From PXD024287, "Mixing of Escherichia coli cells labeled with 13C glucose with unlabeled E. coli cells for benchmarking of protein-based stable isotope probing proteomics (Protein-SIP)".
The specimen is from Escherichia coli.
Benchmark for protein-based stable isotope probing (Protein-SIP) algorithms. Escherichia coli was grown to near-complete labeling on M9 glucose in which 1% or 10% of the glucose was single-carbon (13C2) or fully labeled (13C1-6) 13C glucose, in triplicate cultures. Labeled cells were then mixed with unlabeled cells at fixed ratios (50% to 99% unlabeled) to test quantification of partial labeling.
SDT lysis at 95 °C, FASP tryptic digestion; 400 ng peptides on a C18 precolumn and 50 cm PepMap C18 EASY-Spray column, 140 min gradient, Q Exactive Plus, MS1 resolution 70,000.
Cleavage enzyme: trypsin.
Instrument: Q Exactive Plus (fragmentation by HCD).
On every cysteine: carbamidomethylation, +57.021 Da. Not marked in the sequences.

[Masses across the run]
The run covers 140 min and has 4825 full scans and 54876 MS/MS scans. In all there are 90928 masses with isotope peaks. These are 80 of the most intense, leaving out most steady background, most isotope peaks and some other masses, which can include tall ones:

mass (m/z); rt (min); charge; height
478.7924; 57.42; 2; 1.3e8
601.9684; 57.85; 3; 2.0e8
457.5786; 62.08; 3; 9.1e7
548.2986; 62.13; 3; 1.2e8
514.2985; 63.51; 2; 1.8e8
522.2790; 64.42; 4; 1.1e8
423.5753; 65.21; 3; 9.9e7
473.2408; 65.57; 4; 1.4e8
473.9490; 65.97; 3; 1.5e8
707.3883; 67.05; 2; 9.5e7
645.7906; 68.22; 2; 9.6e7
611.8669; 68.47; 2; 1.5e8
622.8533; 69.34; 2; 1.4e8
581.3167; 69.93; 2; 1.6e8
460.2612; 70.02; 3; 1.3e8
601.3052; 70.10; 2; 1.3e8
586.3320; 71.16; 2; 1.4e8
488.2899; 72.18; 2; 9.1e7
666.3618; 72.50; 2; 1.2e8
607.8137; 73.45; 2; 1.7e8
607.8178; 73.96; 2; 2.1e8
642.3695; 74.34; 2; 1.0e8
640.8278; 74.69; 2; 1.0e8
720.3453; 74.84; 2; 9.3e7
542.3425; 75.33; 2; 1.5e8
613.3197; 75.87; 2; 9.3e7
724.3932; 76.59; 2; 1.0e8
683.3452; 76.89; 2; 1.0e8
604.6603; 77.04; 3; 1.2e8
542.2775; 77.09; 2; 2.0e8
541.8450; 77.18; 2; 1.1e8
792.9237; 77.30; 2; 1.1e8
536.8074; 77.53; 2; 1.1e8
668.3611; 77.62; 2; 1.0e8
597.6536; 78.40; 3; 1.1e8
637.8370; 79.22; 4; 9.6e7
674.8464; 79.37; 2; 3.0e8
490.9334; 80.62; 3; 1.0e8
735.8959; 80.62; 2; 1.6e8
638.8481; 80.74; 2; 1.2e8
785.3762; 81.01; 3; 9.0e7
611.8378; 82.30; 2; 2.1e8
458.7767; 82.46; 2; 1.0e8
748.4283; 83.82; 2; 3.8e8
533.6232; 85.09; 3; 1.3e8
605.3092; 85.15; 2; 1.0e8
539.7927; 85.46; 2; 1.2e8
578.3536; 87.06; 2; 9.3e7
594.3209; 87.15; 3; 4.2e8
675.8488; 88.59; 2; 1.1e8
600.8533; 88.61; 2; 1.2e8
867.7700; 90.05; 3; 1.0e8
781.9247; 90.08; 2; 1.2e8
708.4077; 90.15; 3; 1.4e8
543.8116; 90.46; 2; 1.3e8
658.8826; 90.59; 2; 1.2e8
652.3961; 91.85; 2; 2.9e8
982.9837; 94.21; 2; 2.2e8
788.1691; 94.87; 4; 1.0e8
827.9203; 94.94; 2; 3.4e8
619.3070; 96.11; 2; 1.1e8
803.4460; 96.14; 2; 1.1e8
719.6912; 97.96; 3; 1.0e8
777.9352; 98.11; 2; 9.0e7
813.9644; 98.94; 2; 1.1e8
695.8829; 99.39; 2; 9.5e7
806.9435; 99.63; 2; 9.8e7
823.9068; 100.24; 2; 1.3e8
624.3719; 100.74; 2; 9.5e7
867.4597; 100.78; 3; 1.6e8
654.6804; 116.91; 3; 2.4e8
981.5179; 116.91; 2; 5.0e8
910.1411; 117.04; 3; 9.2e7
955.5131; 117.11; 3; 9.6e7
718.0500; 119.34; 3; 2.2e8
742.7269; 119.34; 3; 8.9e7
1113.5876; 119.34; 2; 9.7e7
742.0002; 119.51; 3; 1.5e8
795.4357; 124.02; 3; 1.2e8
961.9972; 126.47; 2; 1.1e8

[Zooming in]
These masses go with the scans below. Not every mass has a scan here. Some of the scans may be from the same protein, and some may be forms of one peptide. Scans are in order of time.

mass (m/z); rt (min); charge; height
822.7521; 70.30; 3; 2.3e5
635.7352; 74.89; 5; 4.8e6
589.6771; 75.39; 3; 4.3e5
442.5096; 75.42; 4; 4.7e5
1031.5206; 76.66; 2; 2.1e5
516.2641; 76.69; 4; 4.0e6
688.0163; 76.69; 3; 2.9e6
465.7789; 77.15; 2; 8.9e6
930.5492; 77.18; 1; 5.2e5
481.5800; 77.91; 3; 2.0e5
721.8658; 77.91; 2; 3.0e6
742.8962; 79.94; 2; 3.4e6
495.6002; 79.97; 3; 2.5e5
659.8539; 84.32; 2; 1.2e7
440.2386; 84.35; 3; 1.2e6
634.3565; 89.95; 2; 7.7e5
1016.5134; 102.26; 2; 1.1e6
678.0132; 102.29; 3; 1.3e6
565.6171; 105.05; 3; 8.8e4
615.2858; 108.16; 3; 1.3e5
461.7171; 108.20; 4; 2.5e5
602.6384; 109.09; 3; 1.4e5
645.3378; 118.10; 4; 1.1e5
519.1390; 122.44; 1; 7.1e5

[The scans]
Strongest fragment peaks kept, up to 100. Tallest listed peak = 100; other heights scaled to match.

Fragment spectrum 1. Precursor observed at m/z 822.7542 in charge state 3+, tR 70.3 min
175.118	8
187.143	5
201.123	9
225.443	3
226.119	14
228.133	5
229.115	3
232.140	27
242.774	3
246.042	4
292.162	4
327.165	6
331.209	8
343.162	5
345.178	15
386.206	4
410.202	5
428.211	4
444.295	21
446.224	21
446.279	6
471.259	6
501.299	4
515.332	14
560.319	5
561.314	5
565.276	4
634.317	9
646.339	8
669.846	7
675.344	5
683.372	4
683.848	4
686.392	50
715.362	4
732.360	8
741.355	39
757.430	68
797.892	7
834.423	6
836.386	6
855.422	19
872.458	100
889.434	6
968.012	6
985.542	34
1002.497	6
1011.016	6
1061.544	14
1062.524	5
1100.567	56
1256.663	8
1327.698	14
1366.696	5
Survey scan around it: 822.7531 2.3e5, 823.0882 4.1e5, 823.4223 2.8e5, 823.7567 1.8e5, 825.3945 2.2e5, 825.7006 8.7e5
Top hit: TDKTSLSYKDAGVDIDAGNALVGR
Conf.: high, 99%
Alternatives: none close
Source protein: Phosphoribosylformylglycinamidine cyclo-ligase (purM, P08178)
Annotated peaks: 175.118 y1, 232.140 y2, 331.209 y3, 444.295 y4, 515.332 y5, 686.392 y7, 757.430 y8, 872.458 y9, 985.542 y10, 1100.567 y11, 1256.663 y13, 1327.698 y14, 1011.016 y20(2+), 1061.544 y21(2+), 345.178 b3, 446.224 b4, 646.339 b6, 634.317 b12(2+), 1366.696 b13, 683.848 b13(2+), 741.355 b14(2+), 797.892 b15(2+), 855.422 b16(2+), 1002.497 y20-NH3(2+), 327.165 b3-H2O, 428.211 b4-H2O, 715.362 b7-H2O, 675.344 b13-NH3(2+), 732.360 b14-H2O(2+), 201.123 int. SL, 228.133 int. AGV, 343.162 int. DAGV

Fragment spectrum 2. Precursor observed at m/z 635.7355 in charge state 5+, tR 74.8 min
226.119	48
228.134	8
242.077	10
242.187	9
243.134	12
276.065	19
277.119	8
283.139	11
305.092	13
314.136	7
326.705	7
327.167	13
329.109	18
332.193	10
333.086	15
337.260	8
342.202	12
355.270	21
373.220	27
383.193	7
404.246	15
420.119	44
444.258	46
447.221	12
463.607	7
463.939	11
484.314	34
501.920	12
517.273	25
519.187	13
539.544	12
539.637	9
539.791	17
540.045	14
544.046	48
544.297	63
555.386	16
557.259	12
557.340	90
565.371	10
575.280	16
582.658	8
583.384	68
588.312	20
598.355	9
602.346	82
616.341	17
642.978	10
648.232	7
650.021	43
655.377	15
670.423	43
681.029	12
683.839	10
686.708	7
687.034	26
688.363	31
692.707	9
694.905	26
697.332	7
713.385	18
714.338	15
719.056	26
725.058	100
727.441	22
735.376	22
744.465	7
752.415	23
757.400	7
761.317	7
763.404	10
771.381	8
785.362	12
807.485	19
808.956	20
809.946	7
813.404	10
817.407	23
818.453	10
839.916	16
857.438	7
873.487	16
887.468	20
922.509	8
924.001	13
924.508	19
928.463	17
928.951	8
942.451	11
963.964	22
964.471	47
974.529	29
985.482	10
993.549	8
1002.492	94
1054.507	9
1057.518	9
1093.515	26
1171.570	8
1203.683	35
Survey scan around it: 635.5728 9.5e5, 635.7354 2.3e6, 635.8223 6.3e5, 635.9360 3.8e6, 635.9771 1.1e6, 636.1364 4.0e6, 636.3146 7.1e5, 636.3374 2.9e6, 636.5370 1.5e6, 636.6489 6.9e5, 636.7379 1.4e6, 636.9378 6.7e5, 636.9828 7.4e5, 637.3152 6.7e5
Top hit: KILEVSGCDPQTTELDGKPLADHLLAPTR
Conf.: high, 99%
Alternatives: none close
Source protein: Phosphoribosylformylglycinamidine cyclo-ligase (purM, P08178)
Annotated peaks: 373.220 y3, 444.258 y4, 557.340 y5, 807.485 y7, 404.246 y7(2+), 922.509 y8, 993.549 y9, 1203.683 y11, 602.346 y11(2+), 694.905 y13(2+), 463.607 y13(3+), 752.415 y14(2+), 808.956 y15(2+), 539.637 y15(3+), 873.487 y16(2+), 582.658 y16(3+), 924.001 y17(2+), 616.341 y17(3+), 974.529 y18(2+), 650.021 y18(3+), 692.707 y19(3+), 725.058 y20(3+), 763.404 y21(3+), 242.187 b2, 355.270 b3, 484.314 b4, 583.384 b5, 670.423 b6, 727.441 b7, 887.468 b8, 1002.492 b9, 337.260 b3-H2O, 565.371 b5-H2O, 326.705 b6-H2O(2+), 555.386 a5, 226.119 int. PQ, 243.134 int. LE, 276.065 int. CD, 305.092 int. SGC, 327.167 int. PQT, 333.086 int. GCD, 342.202 int. LEV, 420.119 int. SGCD, 557.259 int. PQTTE, 463.939 y13(3+) M+1, 924.508 y17(2+) M+1

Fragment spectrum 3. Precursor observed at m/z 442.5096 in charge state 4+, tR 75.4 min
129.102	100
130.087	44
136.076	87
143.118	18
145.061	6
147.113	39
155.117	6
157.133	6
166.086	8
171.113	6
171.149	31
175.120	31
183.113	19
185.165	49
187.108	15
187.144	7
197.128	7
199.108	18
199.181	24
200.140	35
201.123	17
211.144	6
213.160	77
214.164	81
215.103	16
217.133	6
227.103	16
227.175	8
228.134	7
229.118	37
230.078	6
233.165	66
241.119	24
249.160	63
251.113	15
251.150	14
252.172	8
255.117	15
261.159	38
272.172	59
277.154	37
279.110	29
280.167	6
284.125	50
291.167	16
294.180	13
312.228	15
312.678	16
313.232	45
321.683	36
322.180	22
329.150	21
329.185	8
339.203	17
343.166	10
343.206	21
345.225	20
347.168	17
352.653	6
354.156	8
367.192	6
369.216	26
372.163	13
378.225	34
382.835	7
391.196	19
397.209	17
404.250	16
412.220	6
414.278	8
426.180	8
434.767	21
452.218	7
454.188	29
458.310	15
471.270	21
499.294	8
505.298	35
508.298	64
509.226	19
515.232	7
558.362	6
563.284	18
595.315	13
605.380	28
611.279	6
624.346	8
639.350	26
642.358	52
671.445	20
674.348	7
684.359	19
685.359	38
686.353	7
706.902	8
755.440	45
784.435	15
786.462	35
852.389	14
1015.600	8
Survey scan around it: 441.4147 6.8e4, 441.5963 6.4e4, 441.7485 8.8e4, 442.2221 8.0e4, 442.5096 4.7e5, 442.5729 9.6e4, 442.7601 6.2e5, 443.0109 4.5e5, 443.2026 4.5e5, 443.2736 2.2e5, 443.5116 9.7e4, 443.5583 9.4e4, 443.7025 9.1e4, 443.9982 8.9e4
Top hit: NLKPEGIFLLHTIGSK
Conf.: high, 99%
Alternatives: none close
Source protein: Cyclopropane-fatty-acyl-phospholipid synthase (cfa, P0A9H7)
Annotated peaks: 147.113 y1, 291.167 y3, 404.250 y4, 505.298 y5, 642.358 y6, 321.683 y6(2+), 755.440 y7, 378.225 y7(2+), 434.767 y8(2+), 1015.600 y9, 508.298 y9(2+), 339.203 y9(3+), 471.270 y13(3+), 228.134 b2, 639.350 b6, 129.102 y1-H2O, 130.087 y1-NH3, 624.346 y6-H2O, 312.678 y6-H2O(2+), 369.216 y7-H2O(2+), 499.294 y9-H2O(2+), 200.140 a2, 284.125 int. PEG, 397.209 int. PEGI, 412.220 int. KPEG

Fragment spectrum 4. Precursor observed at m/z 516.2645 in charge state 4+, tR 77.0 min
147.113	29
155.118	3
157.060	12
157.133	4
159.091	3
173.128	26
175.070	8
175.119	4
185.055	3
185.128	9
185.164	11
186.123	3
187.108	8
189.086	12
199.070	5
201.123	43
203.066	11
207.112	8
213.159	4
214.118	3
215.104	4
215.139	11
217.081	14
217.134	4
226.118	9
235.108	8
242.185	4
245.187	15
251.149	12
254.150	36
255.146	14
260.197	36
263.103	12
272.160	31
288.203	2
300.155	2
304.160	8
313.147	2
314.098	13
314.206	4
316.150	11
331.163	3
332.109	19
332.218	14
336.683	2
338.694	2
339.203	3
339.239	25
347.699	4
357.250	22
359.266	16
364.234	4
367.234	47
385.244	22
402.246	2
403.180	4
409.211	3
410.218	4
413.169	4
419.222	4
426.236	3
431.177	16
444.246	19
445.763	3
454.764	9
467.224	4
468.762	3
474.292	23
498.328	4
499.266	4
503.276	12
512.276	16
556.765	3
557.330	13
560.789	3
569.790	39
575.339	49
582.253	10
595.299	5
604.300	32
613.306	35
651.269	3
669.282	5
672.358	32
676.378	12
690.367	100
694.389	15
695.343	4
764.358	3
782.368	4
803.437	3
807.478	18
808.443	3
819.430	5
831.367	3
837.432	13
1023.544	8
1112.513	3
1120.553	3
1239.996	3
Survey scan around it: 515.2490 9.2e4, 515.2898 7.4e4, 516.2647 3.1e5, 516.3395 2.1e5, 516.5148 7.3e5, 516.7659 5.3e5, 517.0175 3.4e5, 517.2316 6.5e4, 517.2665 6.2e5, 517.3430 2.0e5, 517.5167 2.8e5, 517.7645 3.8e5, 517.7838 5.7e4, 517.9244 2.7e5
Top hit: SDKIIHLTDDSFDTDVLK
Conf.: high, 99%
Alternatives: none close
Source protein: Thioredoxin 1 (trxA, P0AA27)
Annotated peaks: 147.113 y1, 260.197 y2, 359.266 y3, 474.292 y4, 575.339 y5, 690.367 y6, 837.432 y7, 419.222 y7(2+), 203.066 b2, 331.163 b3, 444.246 b4, 557.330 b5, 694.389 b6, 347.699 b6(2+), 807.478 b7, 454.764 b8(2+), 1023.544 b9, 512.276 b9(2+), 569.790 b10(2+), 613.306 b11(2+), 409.211 b11(3+), 242.185 y2-H2O, 672.358 y6-H2O, 336.683 y6-H2O(2+), 819.430 y7-H2O, 410.218 y7-H2O(2+), 185.055 b2-H2O, 313.147 b3-H2O, 426.236 b4-H2O, 676.378 b6-H2O, 338.694 b6-H2O(2+), 445.763 b8-H2O(2+), 503.276 b9-H2O(2+), 1120.553 b10-H2O, 560.789 b10-H2O(2+), 604.300 b11-H2O(2+), 175.070 a2, 185.164 int. VL-CO, 187.108 int. DV-CO, 189.086 int. TD-CO, 199.070 int. TD-H2O, 207.112 int. SF-CO, 213.159 int. VL, 215.104 int. DV, 215.139 int. LT, 217.081 int. TD, 235.108 int. SF, 251.149 int. IH, 263.103 int. FD, 314.098 int. TDD-H2O, 316.150 int. TDV, 332.109 int. TDD, 364.234 int. IIH, 431.177 int. DTDV, 467.224 int. HLTD

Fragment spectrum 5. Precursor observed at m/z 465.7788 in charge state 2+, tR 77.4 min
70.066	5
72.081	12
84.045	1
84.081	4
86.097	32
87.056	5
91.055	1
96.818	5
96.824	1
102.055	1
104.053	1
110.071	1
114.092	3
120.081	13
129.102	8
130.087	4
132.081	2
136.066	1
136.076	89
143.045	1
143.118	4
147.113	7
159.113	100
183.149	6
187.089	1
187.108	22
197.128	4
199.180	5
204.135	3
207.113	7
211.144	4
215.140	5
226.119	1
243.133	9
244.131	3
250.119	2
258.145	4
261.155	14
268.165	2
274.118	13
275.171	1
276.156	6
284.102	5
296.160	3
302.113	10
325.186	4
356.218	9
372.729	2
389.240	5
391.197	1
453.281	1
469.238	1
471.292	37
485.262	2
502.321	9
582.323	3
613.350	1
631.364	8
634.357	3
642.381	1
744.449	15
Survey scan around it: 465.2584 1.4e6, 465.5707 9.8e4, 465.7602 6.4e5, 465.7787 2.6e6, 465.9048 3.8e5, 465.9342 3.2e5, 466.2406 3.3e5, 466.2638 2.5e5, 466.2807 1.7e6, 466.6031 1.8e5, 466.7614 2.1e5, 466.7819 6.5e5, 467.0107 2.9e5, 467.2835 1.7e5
Top hit: SVLELIEK
Conf.: high, 99%
Alternatives: none close
Source protein: Phosphoribosylformylglycinamidine cyclo-ligase (purM, P08178)
Annotated peaks: 147.113 y1, 276.156 y2, 389.240 y3, 502.321 y4, 631.364 y5, 744.449 y6, 372.729 y6(2+), 187.108 b2, 129.102 y1-H2O, 130.087 y1-NH3, 258.145 y2-H2O, 613.350 y5-H2O, 159.113 a2, 215.140 int. LE-CO, 243.133 int. LE, 356.218 int. LEL, 485.262 int. ELIE, 72.081 immonium V, 84.045 immonium E-H2O, 84.081 immonium K-NH3, 86.097 immonium L/I, 102.055 immonium E

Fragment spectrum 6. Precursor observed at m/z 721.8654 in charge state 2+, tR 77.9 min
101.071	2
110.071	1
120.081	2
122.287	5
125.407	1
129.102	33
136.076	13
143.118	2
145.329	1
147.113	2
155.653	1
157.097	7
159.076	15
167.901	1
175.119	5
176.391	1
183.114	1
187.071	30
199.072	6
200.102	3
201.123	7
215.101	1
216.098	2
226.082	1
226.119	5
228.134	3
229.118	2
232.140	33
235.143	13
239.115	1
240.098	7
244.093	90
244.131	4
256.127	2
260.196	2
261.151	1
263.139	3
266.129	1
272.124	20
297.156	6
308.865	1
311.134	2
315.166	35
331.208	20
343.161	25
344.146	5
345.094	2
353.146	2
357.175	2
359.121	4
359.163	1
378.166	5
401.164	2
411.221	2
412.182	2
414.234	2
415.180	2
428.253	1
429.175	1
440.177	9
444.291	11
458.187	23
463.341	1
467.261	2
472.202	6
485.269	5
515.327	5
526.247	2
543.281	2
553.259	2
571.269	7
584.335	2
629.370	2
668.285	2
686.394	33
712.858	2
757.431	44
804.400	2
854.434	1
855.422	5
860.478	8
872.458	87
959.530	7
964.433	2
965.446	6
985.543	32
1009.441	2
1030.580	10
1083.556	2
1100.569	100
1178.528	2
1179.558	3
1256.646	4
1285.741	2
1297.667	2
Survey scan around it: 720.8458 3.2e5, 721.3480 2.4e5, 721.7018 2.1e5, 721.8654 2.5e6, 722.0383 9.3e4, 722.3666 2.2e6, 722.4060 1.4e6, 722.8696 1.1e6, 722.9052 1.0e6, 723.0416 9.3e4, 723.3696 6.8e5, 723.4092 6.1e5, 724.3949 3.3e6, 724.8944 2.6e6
Relative to scan 1, the neutral mass is about 1023.52 Da lighter. The peaks in common include that scan's y3, y4, y5, y7, y8, y9, y10 and y11.
Top hit: DAGVDIDAGNALVGR
Conf.: high, 99%
Alternatives: none close
Source protein: Phosphoribosylformylglycinamidine cyclo-ligase (purM, P08178)
Annotated peaks: 175.119 y1, 232.140 y2, 331.208 y3, 444.291 y4, 515.327 y5, 629.370 y6, 686.394 y7, 757.431 y8, 872.458 y9, 985.543 y10, 1100.569 y11, 187.071 b2, 244.093 b3, 343.161 b4, 458.187 b5, 571.269 b6, 226.082 b3-H2O, 440.177 b5-H2O, 553.259 b6-H2O, 668.285 b7-H2O, 159.076 a2, 216.098 a3, 315.166 a4, 543.281 a6, 712.858 parent-H2O(2+), 129.102 int. GV-CO, 157.097 int. GV, 201.123 int. DI-CO, 215.101 int. VD, 228.134 int. AGV, 229.118 int. DI, 272.124 int. GVD, 344.146 int. DID, 357.175 int. IDAG, 415.180 int. DIDA
Probably co-isolated: GIDKAVTAAVEELK [z=2] - 147.113 y1, 260.196 y2, 414.234 b4, 485.269 b5, 584.335 b6, 1030.580 y10

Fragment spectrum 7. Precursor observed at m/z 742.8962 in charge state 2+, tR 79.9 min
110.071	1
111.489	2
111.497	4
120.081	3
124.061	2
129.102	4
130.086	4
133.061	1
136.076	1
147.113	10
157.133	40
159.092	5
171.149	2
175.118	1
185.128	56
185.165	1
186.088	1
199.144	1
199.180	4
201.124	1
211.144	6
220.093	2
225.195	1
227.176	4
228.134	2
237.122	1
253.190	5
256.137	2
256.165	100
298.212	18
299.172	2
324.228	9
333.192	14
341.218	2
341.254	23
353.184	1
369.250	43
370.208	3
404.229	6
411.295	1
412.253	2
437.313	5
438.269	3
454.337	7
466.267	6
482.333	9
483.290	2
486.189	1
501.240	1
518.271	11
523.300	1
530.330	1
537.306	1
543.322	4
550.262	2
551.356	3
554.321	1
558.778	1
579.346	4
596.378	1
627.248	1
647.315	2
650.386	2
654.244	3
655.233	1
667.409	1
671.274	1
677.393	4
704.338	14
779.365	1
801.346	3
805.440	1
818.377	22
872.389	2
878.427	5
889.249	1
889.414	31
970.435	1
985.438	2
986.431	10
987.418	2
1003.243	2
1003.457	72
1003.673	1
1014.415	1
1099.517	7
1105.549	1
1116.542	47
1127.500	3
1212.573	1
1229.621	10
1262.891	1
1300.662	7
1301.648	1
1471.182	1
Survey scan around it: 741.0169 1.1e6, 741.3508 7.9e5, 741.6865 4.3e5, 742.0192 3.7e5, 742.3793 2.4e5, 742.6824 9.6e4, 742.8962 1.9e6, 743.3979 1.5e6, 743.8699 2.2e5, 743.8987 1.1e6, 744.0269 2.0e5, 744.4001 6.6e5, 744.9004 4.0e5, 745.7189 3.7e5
Top hit: ALALLNANGENAWK
Conf.: high, 99%
Alternatives: none close
Source protein: Phosphoribosylformylglycinamidine cyclo-ligase (purM, P08178)
Annotated peaks: 147.113 y1, 333.192 y2, 404.229 y3, 518.271 y4, 647.315 y5, 704.338 y6, 818.377 y7, 889.414 y8, 1003.457 y9, 1116.542 y10, 558.778 y10(2+), 1229.621 y11, 1300.662 y12, 185.128 b2, 256.165 b3, 369.250 b4, 482.333 b5, 596.378 b6, 667.409 b7, 129.102 y1-H2O, 130.086 y1-NH3, 501.240 y4-NH3, 801.346 y7-NH3, 872.389 y8-NH3, 986.431 y9-NH3, 1099.517 y10-NH3, 550.262 y10-NH3(2+), 579.346 b6-NH3, 650.386 b7-NH3, 157.133 a2, 341.254 a4, 454.337 a5, 186.088 int. NA, 199.180 int. LL-CO, 227.176 int. LL, 228.134 int. LN, 298.212 int. LAL, 299.172 int. LNA, 341.218 int. LLN, 411.295 int. LALL, 412.253 int. ALLN, 159.092 immonium W

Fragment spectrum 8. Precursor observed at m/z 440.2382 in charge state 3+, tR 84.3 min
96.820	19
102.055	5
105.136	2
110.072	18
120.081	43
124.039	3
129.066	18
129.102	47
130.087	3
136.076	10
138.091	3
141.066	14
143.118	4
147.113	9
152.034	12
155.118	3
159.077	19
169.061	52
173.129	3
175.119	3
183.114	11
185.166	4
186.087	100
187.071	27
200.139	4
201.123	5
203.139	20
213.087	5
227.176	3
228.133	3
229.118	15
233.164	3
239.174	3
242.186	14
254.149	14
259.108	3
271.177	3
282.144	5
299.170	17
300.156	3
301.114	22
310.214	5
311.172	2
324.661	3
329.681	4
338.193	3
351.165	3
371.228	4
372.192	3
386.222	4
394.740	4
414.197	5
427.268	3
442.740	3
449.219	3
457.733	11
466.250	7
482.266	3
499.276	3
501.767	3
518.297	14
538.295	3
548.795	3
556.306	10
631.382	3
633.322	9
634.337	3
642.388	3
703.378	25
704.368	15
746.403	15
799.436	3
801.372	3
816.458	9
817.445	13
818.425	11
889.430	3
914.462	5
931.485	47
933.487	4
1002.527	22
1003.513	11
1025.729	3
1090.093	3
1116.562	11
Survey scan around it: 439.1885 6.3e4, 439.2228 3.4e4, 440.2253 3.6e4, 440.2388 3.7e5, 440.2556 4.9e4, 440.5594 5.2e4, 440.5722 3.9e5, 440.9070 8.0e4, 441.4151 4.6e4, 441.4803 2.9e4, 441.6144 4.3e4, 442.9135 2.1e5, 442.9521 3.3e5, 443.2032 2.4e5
Top hit: GQLKEFLDANLA
Conf.: high, 99%
Alternatives: none close
Source protein: Thioredoxin 1 (trxA, P0AA27)
Annotated peaks: 203.139 y2, 186.087 b2, 299.170 b3, 427.268 b4, 556.306 b5, 703.378 b6, 816.458 b7, 931.485 b8, 466.250 b8(2+), 1002.527 b9, 501.767 b9(2+), 1116.562 b10, 300.156 y3-NH3, 1003.513 y9-NH3, 169.061 b2-NH3, 282.144 b3-NH3, 538.295 b5-H2O, 799.436 b7-NH3, 914.462 b8-NH3, 457.733 b8-NH3(2+), 271.177 a3, 159.077 int. DA-CO, 187.071 int. DA, 200.139 int. NL-CO, 201.123 int. LD-CO, 228.133 int. NL, 229.118 int. LD, 242.186 int. LK, 301.114 int. DAN, 371.228 int. LKE, 414.197 int. LDAN, 518.297 int. LKEF, 102.055 immonium E, 120.081 immonium F

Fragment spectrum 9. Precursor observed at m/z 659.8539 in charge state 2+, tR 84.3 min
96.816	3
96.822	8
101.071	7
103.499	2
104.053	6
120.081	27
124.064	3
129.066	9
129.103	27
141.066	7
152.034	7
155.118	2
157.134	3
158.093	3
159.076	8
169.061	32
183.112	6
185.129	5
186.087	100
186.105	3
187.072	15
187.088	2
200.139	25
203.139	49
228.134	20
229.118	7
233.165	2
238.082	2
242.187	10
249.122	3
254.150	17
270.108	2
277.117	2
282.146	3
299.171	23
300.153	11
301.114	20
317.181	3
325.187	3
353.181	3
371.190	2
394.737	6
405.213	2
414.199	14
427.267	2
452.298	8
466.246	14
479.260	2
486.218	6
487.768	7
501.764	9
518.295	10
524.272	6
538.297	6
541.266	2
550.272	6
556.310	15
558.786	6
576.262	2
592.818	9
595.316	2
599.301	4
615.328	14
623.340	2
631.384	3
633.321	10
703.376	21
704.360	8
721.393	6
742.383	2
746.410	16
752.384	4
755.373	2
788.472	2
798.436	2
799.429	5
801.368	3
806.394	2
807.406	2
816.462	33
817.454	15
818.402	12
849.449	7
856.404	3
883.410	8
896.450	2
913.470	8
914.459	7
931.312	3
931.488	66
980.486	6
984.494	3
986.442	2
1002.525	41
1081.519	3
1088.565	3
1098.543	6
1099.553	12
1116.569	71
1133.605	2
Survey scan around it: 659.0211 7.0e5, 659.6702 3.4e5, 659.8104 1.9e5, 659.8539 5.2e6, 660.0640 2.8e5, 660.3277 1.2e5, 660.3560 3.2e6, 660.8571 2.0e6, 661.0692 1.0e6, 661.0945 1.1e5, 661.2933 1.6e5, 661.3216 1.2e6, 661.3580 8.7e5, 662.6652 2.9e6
The same neutral mass as scan 8, in a different charge state and at about the same time. Recurring here: that scan's b6, b7, b8, b8(2+), b9, b9(2+), b10 and y2.
Top hit: GQLKEFLDANLA
Conf.: high, 99%
Alternatives: none close
Source protein: Thioredoxin 1 (trxA, P0AA27)
Annotated peaks: 203.139 y2, 317.181 y3, 186.087 b2, 299.171 b3, 427.267 b4, 556.310 b5, 703.376 b6, 816.462 b7, 931.488 b8, 466.246 b8(2+), 1002.525 b9, 501.764 b9(2+), 1116.569 b10, 558.786 b10(2+), 615.328 b11(2+), 185.129 y2-H2O, 300.153 y3-NH3, 371.190 y4-NH3, 486.218 y5-NH3, 599.301 y6-NH3, 169.061 b2-NH3, 282.146 b3-NH3, 538.297 b5-H2O, 799.429 b7-NH3, 913.470 b8-H2O, 914.459 b8-NH3, 1099.553 b10-NH3, 550.272 b10-NH3(2+), 158.093 a2, 1088.565 a10, 159.076 int. DA-CO, 187.072 int. DA, 200.139 int. NL-CO, 228.134 int. NL, 229.118 int. LD, 242.187 int. LK, 249.122 int. EF-CO, 277.117 int. EF, 301.114 int. DAN, 405.213 int. KEF, 414.199 int. LDAN, 518.295 int. LKEF, 101.071 immonium Q, 120.081 immonium F
Probably co-isolated: RPVVPGDQMIMEVTFEK [z=3] - 452.298 b4, 524.272 y4, 623.340 y5, 752.384 y6

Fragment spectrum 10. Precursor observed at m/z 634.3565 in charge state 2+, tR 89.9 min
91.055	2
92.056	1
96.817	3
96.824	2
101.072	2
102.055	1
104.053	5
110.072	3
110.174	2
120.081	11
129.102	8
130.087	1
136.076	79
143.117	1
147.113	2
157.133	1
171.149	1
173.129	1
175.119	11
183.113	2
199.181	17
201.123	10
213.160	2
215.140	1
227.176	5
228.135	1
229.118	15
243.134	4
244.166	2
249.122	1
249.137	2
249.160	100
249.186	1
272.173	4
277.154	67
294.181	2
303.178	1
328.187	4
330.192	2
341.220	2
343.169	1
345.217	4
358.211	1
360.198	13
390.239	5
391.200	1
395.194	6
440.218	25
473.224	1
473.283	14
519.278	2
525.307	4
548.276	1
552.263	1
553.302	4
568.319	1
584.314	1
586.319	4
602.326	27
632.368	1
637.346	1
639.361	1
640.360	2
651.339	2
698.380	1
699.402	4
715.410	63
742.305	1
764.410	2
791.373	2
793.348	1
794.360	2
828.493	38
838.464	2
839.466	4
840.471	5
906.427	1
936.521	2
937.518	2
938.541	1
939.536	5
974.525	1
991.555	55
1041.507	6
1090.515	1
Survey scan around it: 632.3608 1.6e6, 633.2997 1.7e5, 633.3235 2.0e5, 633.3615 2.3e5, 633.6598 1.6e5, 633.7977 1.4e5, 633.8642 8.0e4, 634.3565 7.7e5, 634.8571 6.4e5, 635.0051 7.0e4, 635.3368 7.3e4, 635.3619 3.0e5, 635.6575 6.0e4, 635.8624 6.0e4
Top hit: YLYIIELGQR
Conf.: high, 99%
Alternatives: none close
Source protein: Cysteine desulfuration protein SufE (sufE, Q7ADI5)
Annotated peaks: 175.119 y1, 303.178 y2, 360.198 y3, 473.283 y4, 602.326 y5, 715.410 y6, 358.211 y6(2+), 828.493 y7, 991.555 y8, 277.154 b2, 440.218 b3, 553.302 b4, 343.169 y3-NH3, 584.314 y5-H2O, 698.380 y6-NH3, 974.525 y8-NH3, 249.160 a2, 525.307 a4, 199.181 int. II-CO, 215.140 int. IE-CO, 227.176 int. II, 243.134 int. IE, 390.239 int. LYI, 519.278 int. YIIE, 101.072 immonium Q, 102.055 immonium E, 136.076 immonium Y
Probably co-isolated: DYLRQDIGEILIDNPK [z=3] - 147.113 y1, 244.166 y2, 586.319 y5, 699.402 y6, 791.373 b6, 1090.515 b9

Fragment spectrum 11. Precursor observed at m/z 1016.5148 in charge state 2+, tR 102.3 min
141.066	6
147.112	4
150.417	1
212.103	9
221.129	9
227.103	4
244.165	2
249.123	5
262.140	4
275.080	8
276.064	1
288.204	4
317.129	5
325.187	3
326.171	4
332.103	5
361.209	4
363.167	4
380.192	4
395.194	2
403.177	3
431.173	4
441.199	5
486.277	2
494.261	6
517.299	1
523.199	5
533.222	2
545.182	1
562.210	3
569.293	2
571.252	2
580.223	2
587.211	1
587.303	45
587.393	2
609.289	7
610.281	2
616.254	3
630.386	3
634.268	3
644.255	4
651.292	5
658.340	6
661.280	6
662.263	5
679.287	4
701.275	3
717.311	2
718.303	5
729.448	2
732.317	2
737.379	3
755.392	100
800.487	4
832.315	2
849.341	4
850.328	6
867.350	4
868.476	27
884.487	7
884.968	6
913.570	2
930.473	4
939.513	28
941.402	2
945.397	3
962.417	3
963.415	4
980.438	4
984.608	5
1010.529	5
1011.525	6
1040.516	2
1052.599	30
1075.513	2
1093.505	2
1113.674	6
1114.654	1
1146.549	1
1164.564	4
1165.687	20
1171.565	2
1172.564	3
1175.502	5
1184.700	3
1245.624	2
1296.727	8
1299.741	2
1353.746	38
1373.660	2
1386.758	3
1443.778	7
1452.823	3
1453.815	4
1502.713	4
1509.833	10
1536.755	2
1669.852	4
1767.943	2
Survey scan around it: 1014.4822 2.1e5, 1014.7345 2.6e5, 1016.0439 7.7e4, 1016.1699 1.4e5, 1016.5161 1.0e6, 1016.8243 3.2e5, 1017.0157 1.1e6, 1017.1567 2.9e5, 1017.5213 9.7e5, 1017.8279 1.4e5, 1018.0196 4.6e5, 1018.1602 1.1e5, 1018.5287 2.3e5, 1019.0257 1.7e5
Top hit: TFNCGVGMIIALPAPEVDK
Conf.: high, 99%
Alternatives: none close
Source protein: Phosphoribosylformylglycinamidine cyclo-ligase (purM, P08178)
Annotated peaks: 147.112 y1, 262.140 y2, 361.209 y3, 587.303 y5, 658.340 y6, 755.392 y7, 868.476 y8, 939.513 y9, 1052.599 y10, 1165.687 y11, 1296.727 y12, 1353.746 y13, 1452.823 y14, 1509.833 y15, 1669.852 y16, 249.123 b2, 363.167 b3, 523.199 b4, 580.223 b5, 679.287 b6, 867.350 b8, 980.438 b9, 1093.505 b10, 1164.564 b11, 569.293 y5-H2O, 737.379 y7-H2O, 562.210 b5-H2O, 661.280 b6-H2O, 662.263 b6-NH3, 718.303 b7-H2O, 849.341 b8-H2O, 850.328 b8-NH3, 962.417 b9-H2O, 963.415 b9-NH3, 1075.513 b10-H2O, 1146.549 b11-H2O, 221.129 a2, 651.292 a6, 227.103 int. PE, 275.080 int. NC, 317.129 int. CGV, 326.171 int. PEV, 332.103 int. NCG, 395.194 int. PAPE, 431.173 int. NCGV, 441.199 int. PEVD, 494.261 int. PAPEV, 609.289 int. PAPEVD, 1453.815 y14 M+1

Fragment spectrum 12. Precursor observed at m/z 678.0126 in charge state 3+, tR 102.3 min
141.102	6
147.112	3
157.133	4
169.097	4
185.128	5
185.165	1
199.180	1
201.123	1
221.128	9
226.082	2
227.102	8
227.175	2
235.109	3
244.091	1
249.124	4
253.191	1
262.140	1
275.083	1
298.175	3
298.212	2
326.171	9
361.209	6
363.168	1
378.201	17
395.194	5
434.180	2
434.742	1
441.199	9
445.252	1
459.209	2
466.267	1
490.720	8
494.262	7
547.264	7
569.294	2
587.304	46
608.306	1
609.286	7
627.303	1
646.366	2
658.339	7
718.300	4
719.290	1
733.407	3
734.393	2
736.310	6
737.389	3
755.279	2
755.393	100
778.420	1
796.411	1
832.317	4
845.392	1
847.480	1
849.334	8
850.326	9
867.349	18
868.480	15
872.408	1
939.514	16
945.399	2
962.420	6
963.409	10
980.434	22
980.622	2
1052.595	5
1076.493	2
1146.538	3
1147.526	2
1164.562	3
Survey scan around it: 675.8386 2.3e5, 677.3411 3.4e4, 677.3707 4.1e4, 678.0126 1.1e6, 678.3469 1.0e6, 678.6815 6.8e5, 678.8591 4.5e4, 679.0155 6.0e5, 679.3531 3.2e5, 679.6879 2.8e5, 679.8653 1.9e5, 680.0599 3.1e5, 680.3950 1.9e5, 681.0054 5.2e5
The same neutral mass as scan 11, in a different charge state and at about the same time. Recurring here: scan 11's y2, y3, y5, y6, y7, y8, y9 and y10.
Top hit: TFNCGVGMIIALPAPEVDK
Conf.: high, 99%
Alternatives: none close
Source protein: Phosphoribosylformylglycinamidine cyclo-ligase (purM, P08178)
Annotated peaks: 147.112 y1, 262.140 y2, 361.209 y3, 587.304 y5, 658.339 y6, 755.393 y7, 378.201 y7(2+), 868.480 y8, 434.742 y8(2+), 939.514 y9, 1052.595 y10, 249.124 b2, 363.168 b3, 736.310 b7, 867.349 b8, 980.434 b9, 1164.562 b11, 569.294 y5-H2O, 737.389 y7-H2O, 718.300 b7-H2O, 849.334 b8-H2O, 850.326 b8-NH3, 962.420 b9-H2O, 963.409 b9-NH3, 1076.493 b10-NH3, 1146.538 b11-H2O, 1147.526 b11-NH3, 221.128 a2, 141.102 int. PA-CO, 157.133 int. IA-CO, 169.097 int. PA, 185.128 int. IA, 199.180 int. II-CO, 227.102 int. PE, 227.175 int. II, 275.083 int. NC, 298.212 int. IIA, 326.171 int. PEV, 395.194 int. PAPE, 441.199 int. PEVD, 494.262 int. PAPEV, 609.286 int. PAPEVD

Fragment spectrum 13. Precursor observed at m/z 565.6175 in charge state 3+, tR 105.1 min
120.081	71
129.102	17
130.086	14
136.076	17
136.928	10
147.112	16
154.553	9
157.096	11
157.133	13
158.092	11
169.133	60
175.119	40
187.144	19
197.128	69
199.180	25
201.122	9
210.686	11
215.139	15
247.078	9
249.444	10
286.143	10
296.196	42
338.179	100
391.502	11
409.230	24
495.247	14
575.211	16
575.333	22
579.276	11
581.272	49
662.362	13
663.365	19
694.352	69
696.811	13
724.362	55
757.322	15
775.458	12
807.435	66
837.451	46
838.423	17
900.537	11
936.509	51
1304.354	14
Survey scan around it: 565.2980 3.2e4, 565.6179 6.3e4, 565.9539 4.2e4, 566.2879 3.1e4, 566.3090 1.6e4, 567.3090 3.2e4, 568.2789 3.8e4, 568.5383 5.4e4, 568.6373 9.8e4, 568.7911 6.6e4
Top hit: CEGLDVTILLQDYR
Conf.: fairly high, 90%
Alternatives: none close
Source protein: Cyclopropane-fatty-acyl-phospholipid synthase (cfa, P0A9H7)
Annotated peaks: 175.119 y1, 338.179 y2, 581.272 y4, 694.352 y5, 807.435 y6, 575.211 b5, 158.092 y1-NH3, 757.322 b7-H2O, 136.076 immonium Y

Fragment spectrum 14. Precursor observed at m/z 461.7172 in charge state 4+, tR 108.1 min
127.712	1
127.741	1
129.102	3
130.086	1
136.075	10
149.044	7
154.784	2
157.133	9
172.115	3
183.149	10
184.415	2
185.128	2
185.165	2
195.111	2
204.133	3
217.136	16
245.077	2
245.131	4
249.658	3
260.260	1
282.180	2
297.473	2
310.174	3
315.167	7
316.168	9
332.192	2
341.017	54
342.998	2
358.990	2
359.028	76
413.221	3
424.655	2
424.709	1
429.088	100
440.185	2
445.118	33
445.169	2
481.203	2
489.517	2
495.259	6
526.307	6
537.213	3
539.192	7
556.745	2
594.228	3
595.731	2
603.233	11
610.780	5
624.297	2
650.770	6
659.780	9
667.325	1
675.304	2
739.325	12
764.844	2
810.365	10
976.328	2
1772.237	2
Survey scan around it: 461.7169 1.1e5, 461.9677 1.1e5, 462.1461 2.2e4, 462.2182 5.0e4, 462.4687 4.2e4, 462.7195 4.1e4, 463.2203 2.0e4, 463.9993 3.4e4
Top hit: MIAPILDEIADEYQGK and a calcium ion in place of two protons (+37.947 Da), position not fixed by the fragments
Conf.: fairly high, 90%
Alternatives: none close
Source protein: Thioredoxin 1 (trxA, P0AA27)
Annotated peaks: 204.133 y2, 332.192 y3, 495.259 y4, 624.297 y5, 739.325 y6, 810.365 y7, 603.233 y10(2+), 659.780 y11(2+), 764.844 y13(2+), 245.131 b2, 316.168 b3, 413.221 b4, 526.307 b5, 129.102 y1-H2O, 130.086 y1-NH3, 315.167 y3-NH3, 594.228 y10-H2O(2+), 650.770 y11-H2O(2+), 217.136 a2, 282.180 int. IAP, 136.075 immonium Y

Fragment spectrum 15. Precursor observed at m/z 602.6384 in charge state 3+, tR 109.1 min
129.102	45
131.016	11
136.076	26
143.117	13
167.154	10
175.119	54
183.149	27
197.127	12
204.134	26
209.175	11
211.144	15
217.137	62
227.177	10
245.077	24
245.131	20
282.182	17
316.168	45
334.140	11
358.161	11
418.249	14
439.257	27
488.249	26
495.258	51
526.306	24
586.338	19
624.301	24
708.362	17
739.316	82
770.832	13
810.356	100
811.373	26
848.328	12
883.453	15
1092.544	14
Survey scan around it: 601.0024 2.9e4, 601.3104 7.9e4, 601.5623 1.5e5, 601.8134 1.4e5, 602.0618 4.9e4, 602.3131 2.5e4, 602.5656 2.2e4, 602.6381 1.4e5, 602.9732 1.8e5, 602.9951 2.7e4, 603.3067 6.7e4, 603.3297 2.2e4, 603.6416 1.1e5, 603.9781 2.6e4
Relative to scan 14, this peptide measures about 37.95 Da lighter. Shared peaks include scan 14's b2, b3, b5, y2, y4, y5, y6 and y7.
Top hit: MIAPILDEIADEYQGK
Conf.: high, 99%
Alternatives: none close
Source protein: Thioredoxin 1 (trxA, P0AA27)
Annotated peaks: 204.134 y2, 495.258 y4, 624.301 y5, 739.316 y6, 810.356 y7, 245.131 b2, 316.168 b3, 526.306 b5, 883.453 b8, 129.102 y1-H2O, 217.137 a2, 183.149 int. PI-CO, 211.144 int. PI, 227.177 int. IL, 245.077 int. DE, 282.182 int. IAP, 358.161 int. LDE, 439.257 int. PILD, 136.076 immonium Y

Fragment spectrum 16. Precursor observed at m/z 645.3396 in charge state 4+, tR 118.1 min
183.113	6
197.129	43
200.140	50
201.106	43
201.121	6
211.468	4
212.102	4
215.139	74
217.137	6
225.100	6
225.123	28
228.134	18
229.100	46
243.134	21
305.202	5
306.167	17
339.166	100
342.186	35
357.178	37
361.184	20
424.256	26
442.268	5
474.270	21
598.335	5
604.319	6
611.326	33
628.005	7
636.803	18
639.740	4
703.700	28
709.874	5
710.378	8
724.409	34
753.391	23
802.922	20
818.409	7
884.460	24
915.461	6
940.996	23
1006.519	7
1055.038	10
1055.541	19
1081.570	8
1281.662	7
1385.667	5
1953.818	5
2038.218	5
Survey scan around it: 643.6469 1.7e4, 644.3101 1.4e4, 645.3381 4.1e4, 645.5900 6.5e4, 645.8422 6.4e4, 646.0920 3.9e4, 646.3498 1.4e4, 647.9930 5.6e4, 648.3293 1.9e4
Top hit: EINIPMLYVSHSLDEILHLADR
Conf.: high, 99%
Alternatives: none close
Source protein: Molybdenum import ATP-binding protein ModC (modC, Q8X4V7)
Annotated peaks: 361.184 y3, 474.270 y4, 611.326 y5, 306.167 y5(2+), 724.409 y6, 1081.570 y9, 709.874 y12(2+), 753.391 y13(2+), 802.922 y14(2+), 884.460 y15(2+), 940.996 y16(2+), 1006.519 y17(2+), 1055.038 y18(2+), 703.700 y18(3+), 243.134 b2, 357.178 b3, 225.123 b2-H2O, 339.166 b3-H2O, 215.139 a2, 200.140 int. IN-CO, 201.106 int. PM-CO, 225.100 int. SH, 228.134 int. IN, 229.100 int. PM, 342.186 int. IPM, 604.319 int. PMLYV, 710.378 y12(2+) M+1, 1055.541 y18(2+) M+1

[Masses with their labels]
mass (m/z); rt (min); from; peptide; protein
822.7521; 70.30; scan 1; TDKTSLSYKDAGVDIDAGNALVGR; purM
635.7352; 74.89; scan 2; KILEVSGCDPQTTELDGKPLADHLLAPTR; purM
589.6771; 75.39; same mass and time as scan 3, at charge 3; NLKPEGIFLLHTIGSK; cfa
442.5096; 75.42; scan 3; NLKPEGIFLLHTIGSK; cfa
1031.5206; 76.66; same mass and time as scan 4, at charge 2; SDKIIHLTDDSFDTDVLK; trxA
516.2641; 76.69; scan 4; SDKIIHLTDDSFDTDVLK; trxA
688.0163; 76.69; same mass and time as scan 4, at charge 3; SDKIIHLTDDSFDTDVLK; trxA
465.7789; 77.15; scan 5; SVLELIEK; purM
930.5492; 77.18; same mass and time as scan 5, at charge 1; SVLELIEK; purM
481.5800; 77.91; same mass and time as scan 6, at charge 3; DAGVDIDAGNALVGR; purM
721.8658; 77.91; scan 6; DAGVDIDAGNALVGR; purM
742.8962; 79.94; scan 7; ALALLNANGENAWK; purM
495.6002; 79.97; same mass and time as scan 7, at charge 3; ALALLNANGENAWK; purM
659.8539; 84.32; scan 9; GQLKEFLDANLA; trxA
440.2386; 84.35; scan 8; GQLKEFLDANLA; trxA
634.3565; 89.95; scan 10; YLYIIELGQR; sufE
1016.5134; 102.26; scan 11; TFNCGVGMIIALPAPEVDK; purM
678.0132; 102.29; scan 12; TFNCGVGMIIALPAPEVDK; purM
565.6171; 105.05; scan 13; CEGLDVTILLQDYR; cfa
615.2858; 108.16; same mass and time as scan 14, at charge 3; MIAPILDEIADEYQGK + a calcium ion in place of two protons (+37.947 Da) (site open); trxA
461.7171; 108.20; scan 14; MIAPILDEIADEYQGK with a calcium ion in place of two protons (+37.947 Da) (unlocalised); trxA
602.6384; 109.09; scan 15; MIAPILDEIADEYQGK; trxA
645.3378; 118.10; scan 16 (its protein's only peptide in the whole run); EINIPMLYVSHSLDEILHLADR; modC (rests on one peptide)
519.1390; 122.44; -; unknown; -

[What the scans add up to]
- Scans 1, 2, 5, 6, 7, 11 and 12: 6 peptides of Phosphoribosylformylglycinamidine cyclo-ligase (purM, P08178). These scans cover residues 2-25, 199-227, 232-239 and 297-329 of its 345 residues.
- Scans 3 and 13: 2 peptides of Cyclopropane-fatty-acyl-phospholipid synthase (cfa, P0A9H7). These scans cover residues 210-223 and 256-271 of its 382 residues.
- Scans 4, 8, 9, 14 and 15: 3 peptides of Thioredoxin 1 (trxA, P0AA27). These scans cover residues 2-19, 38-53 and 98-109 of its 109 residues.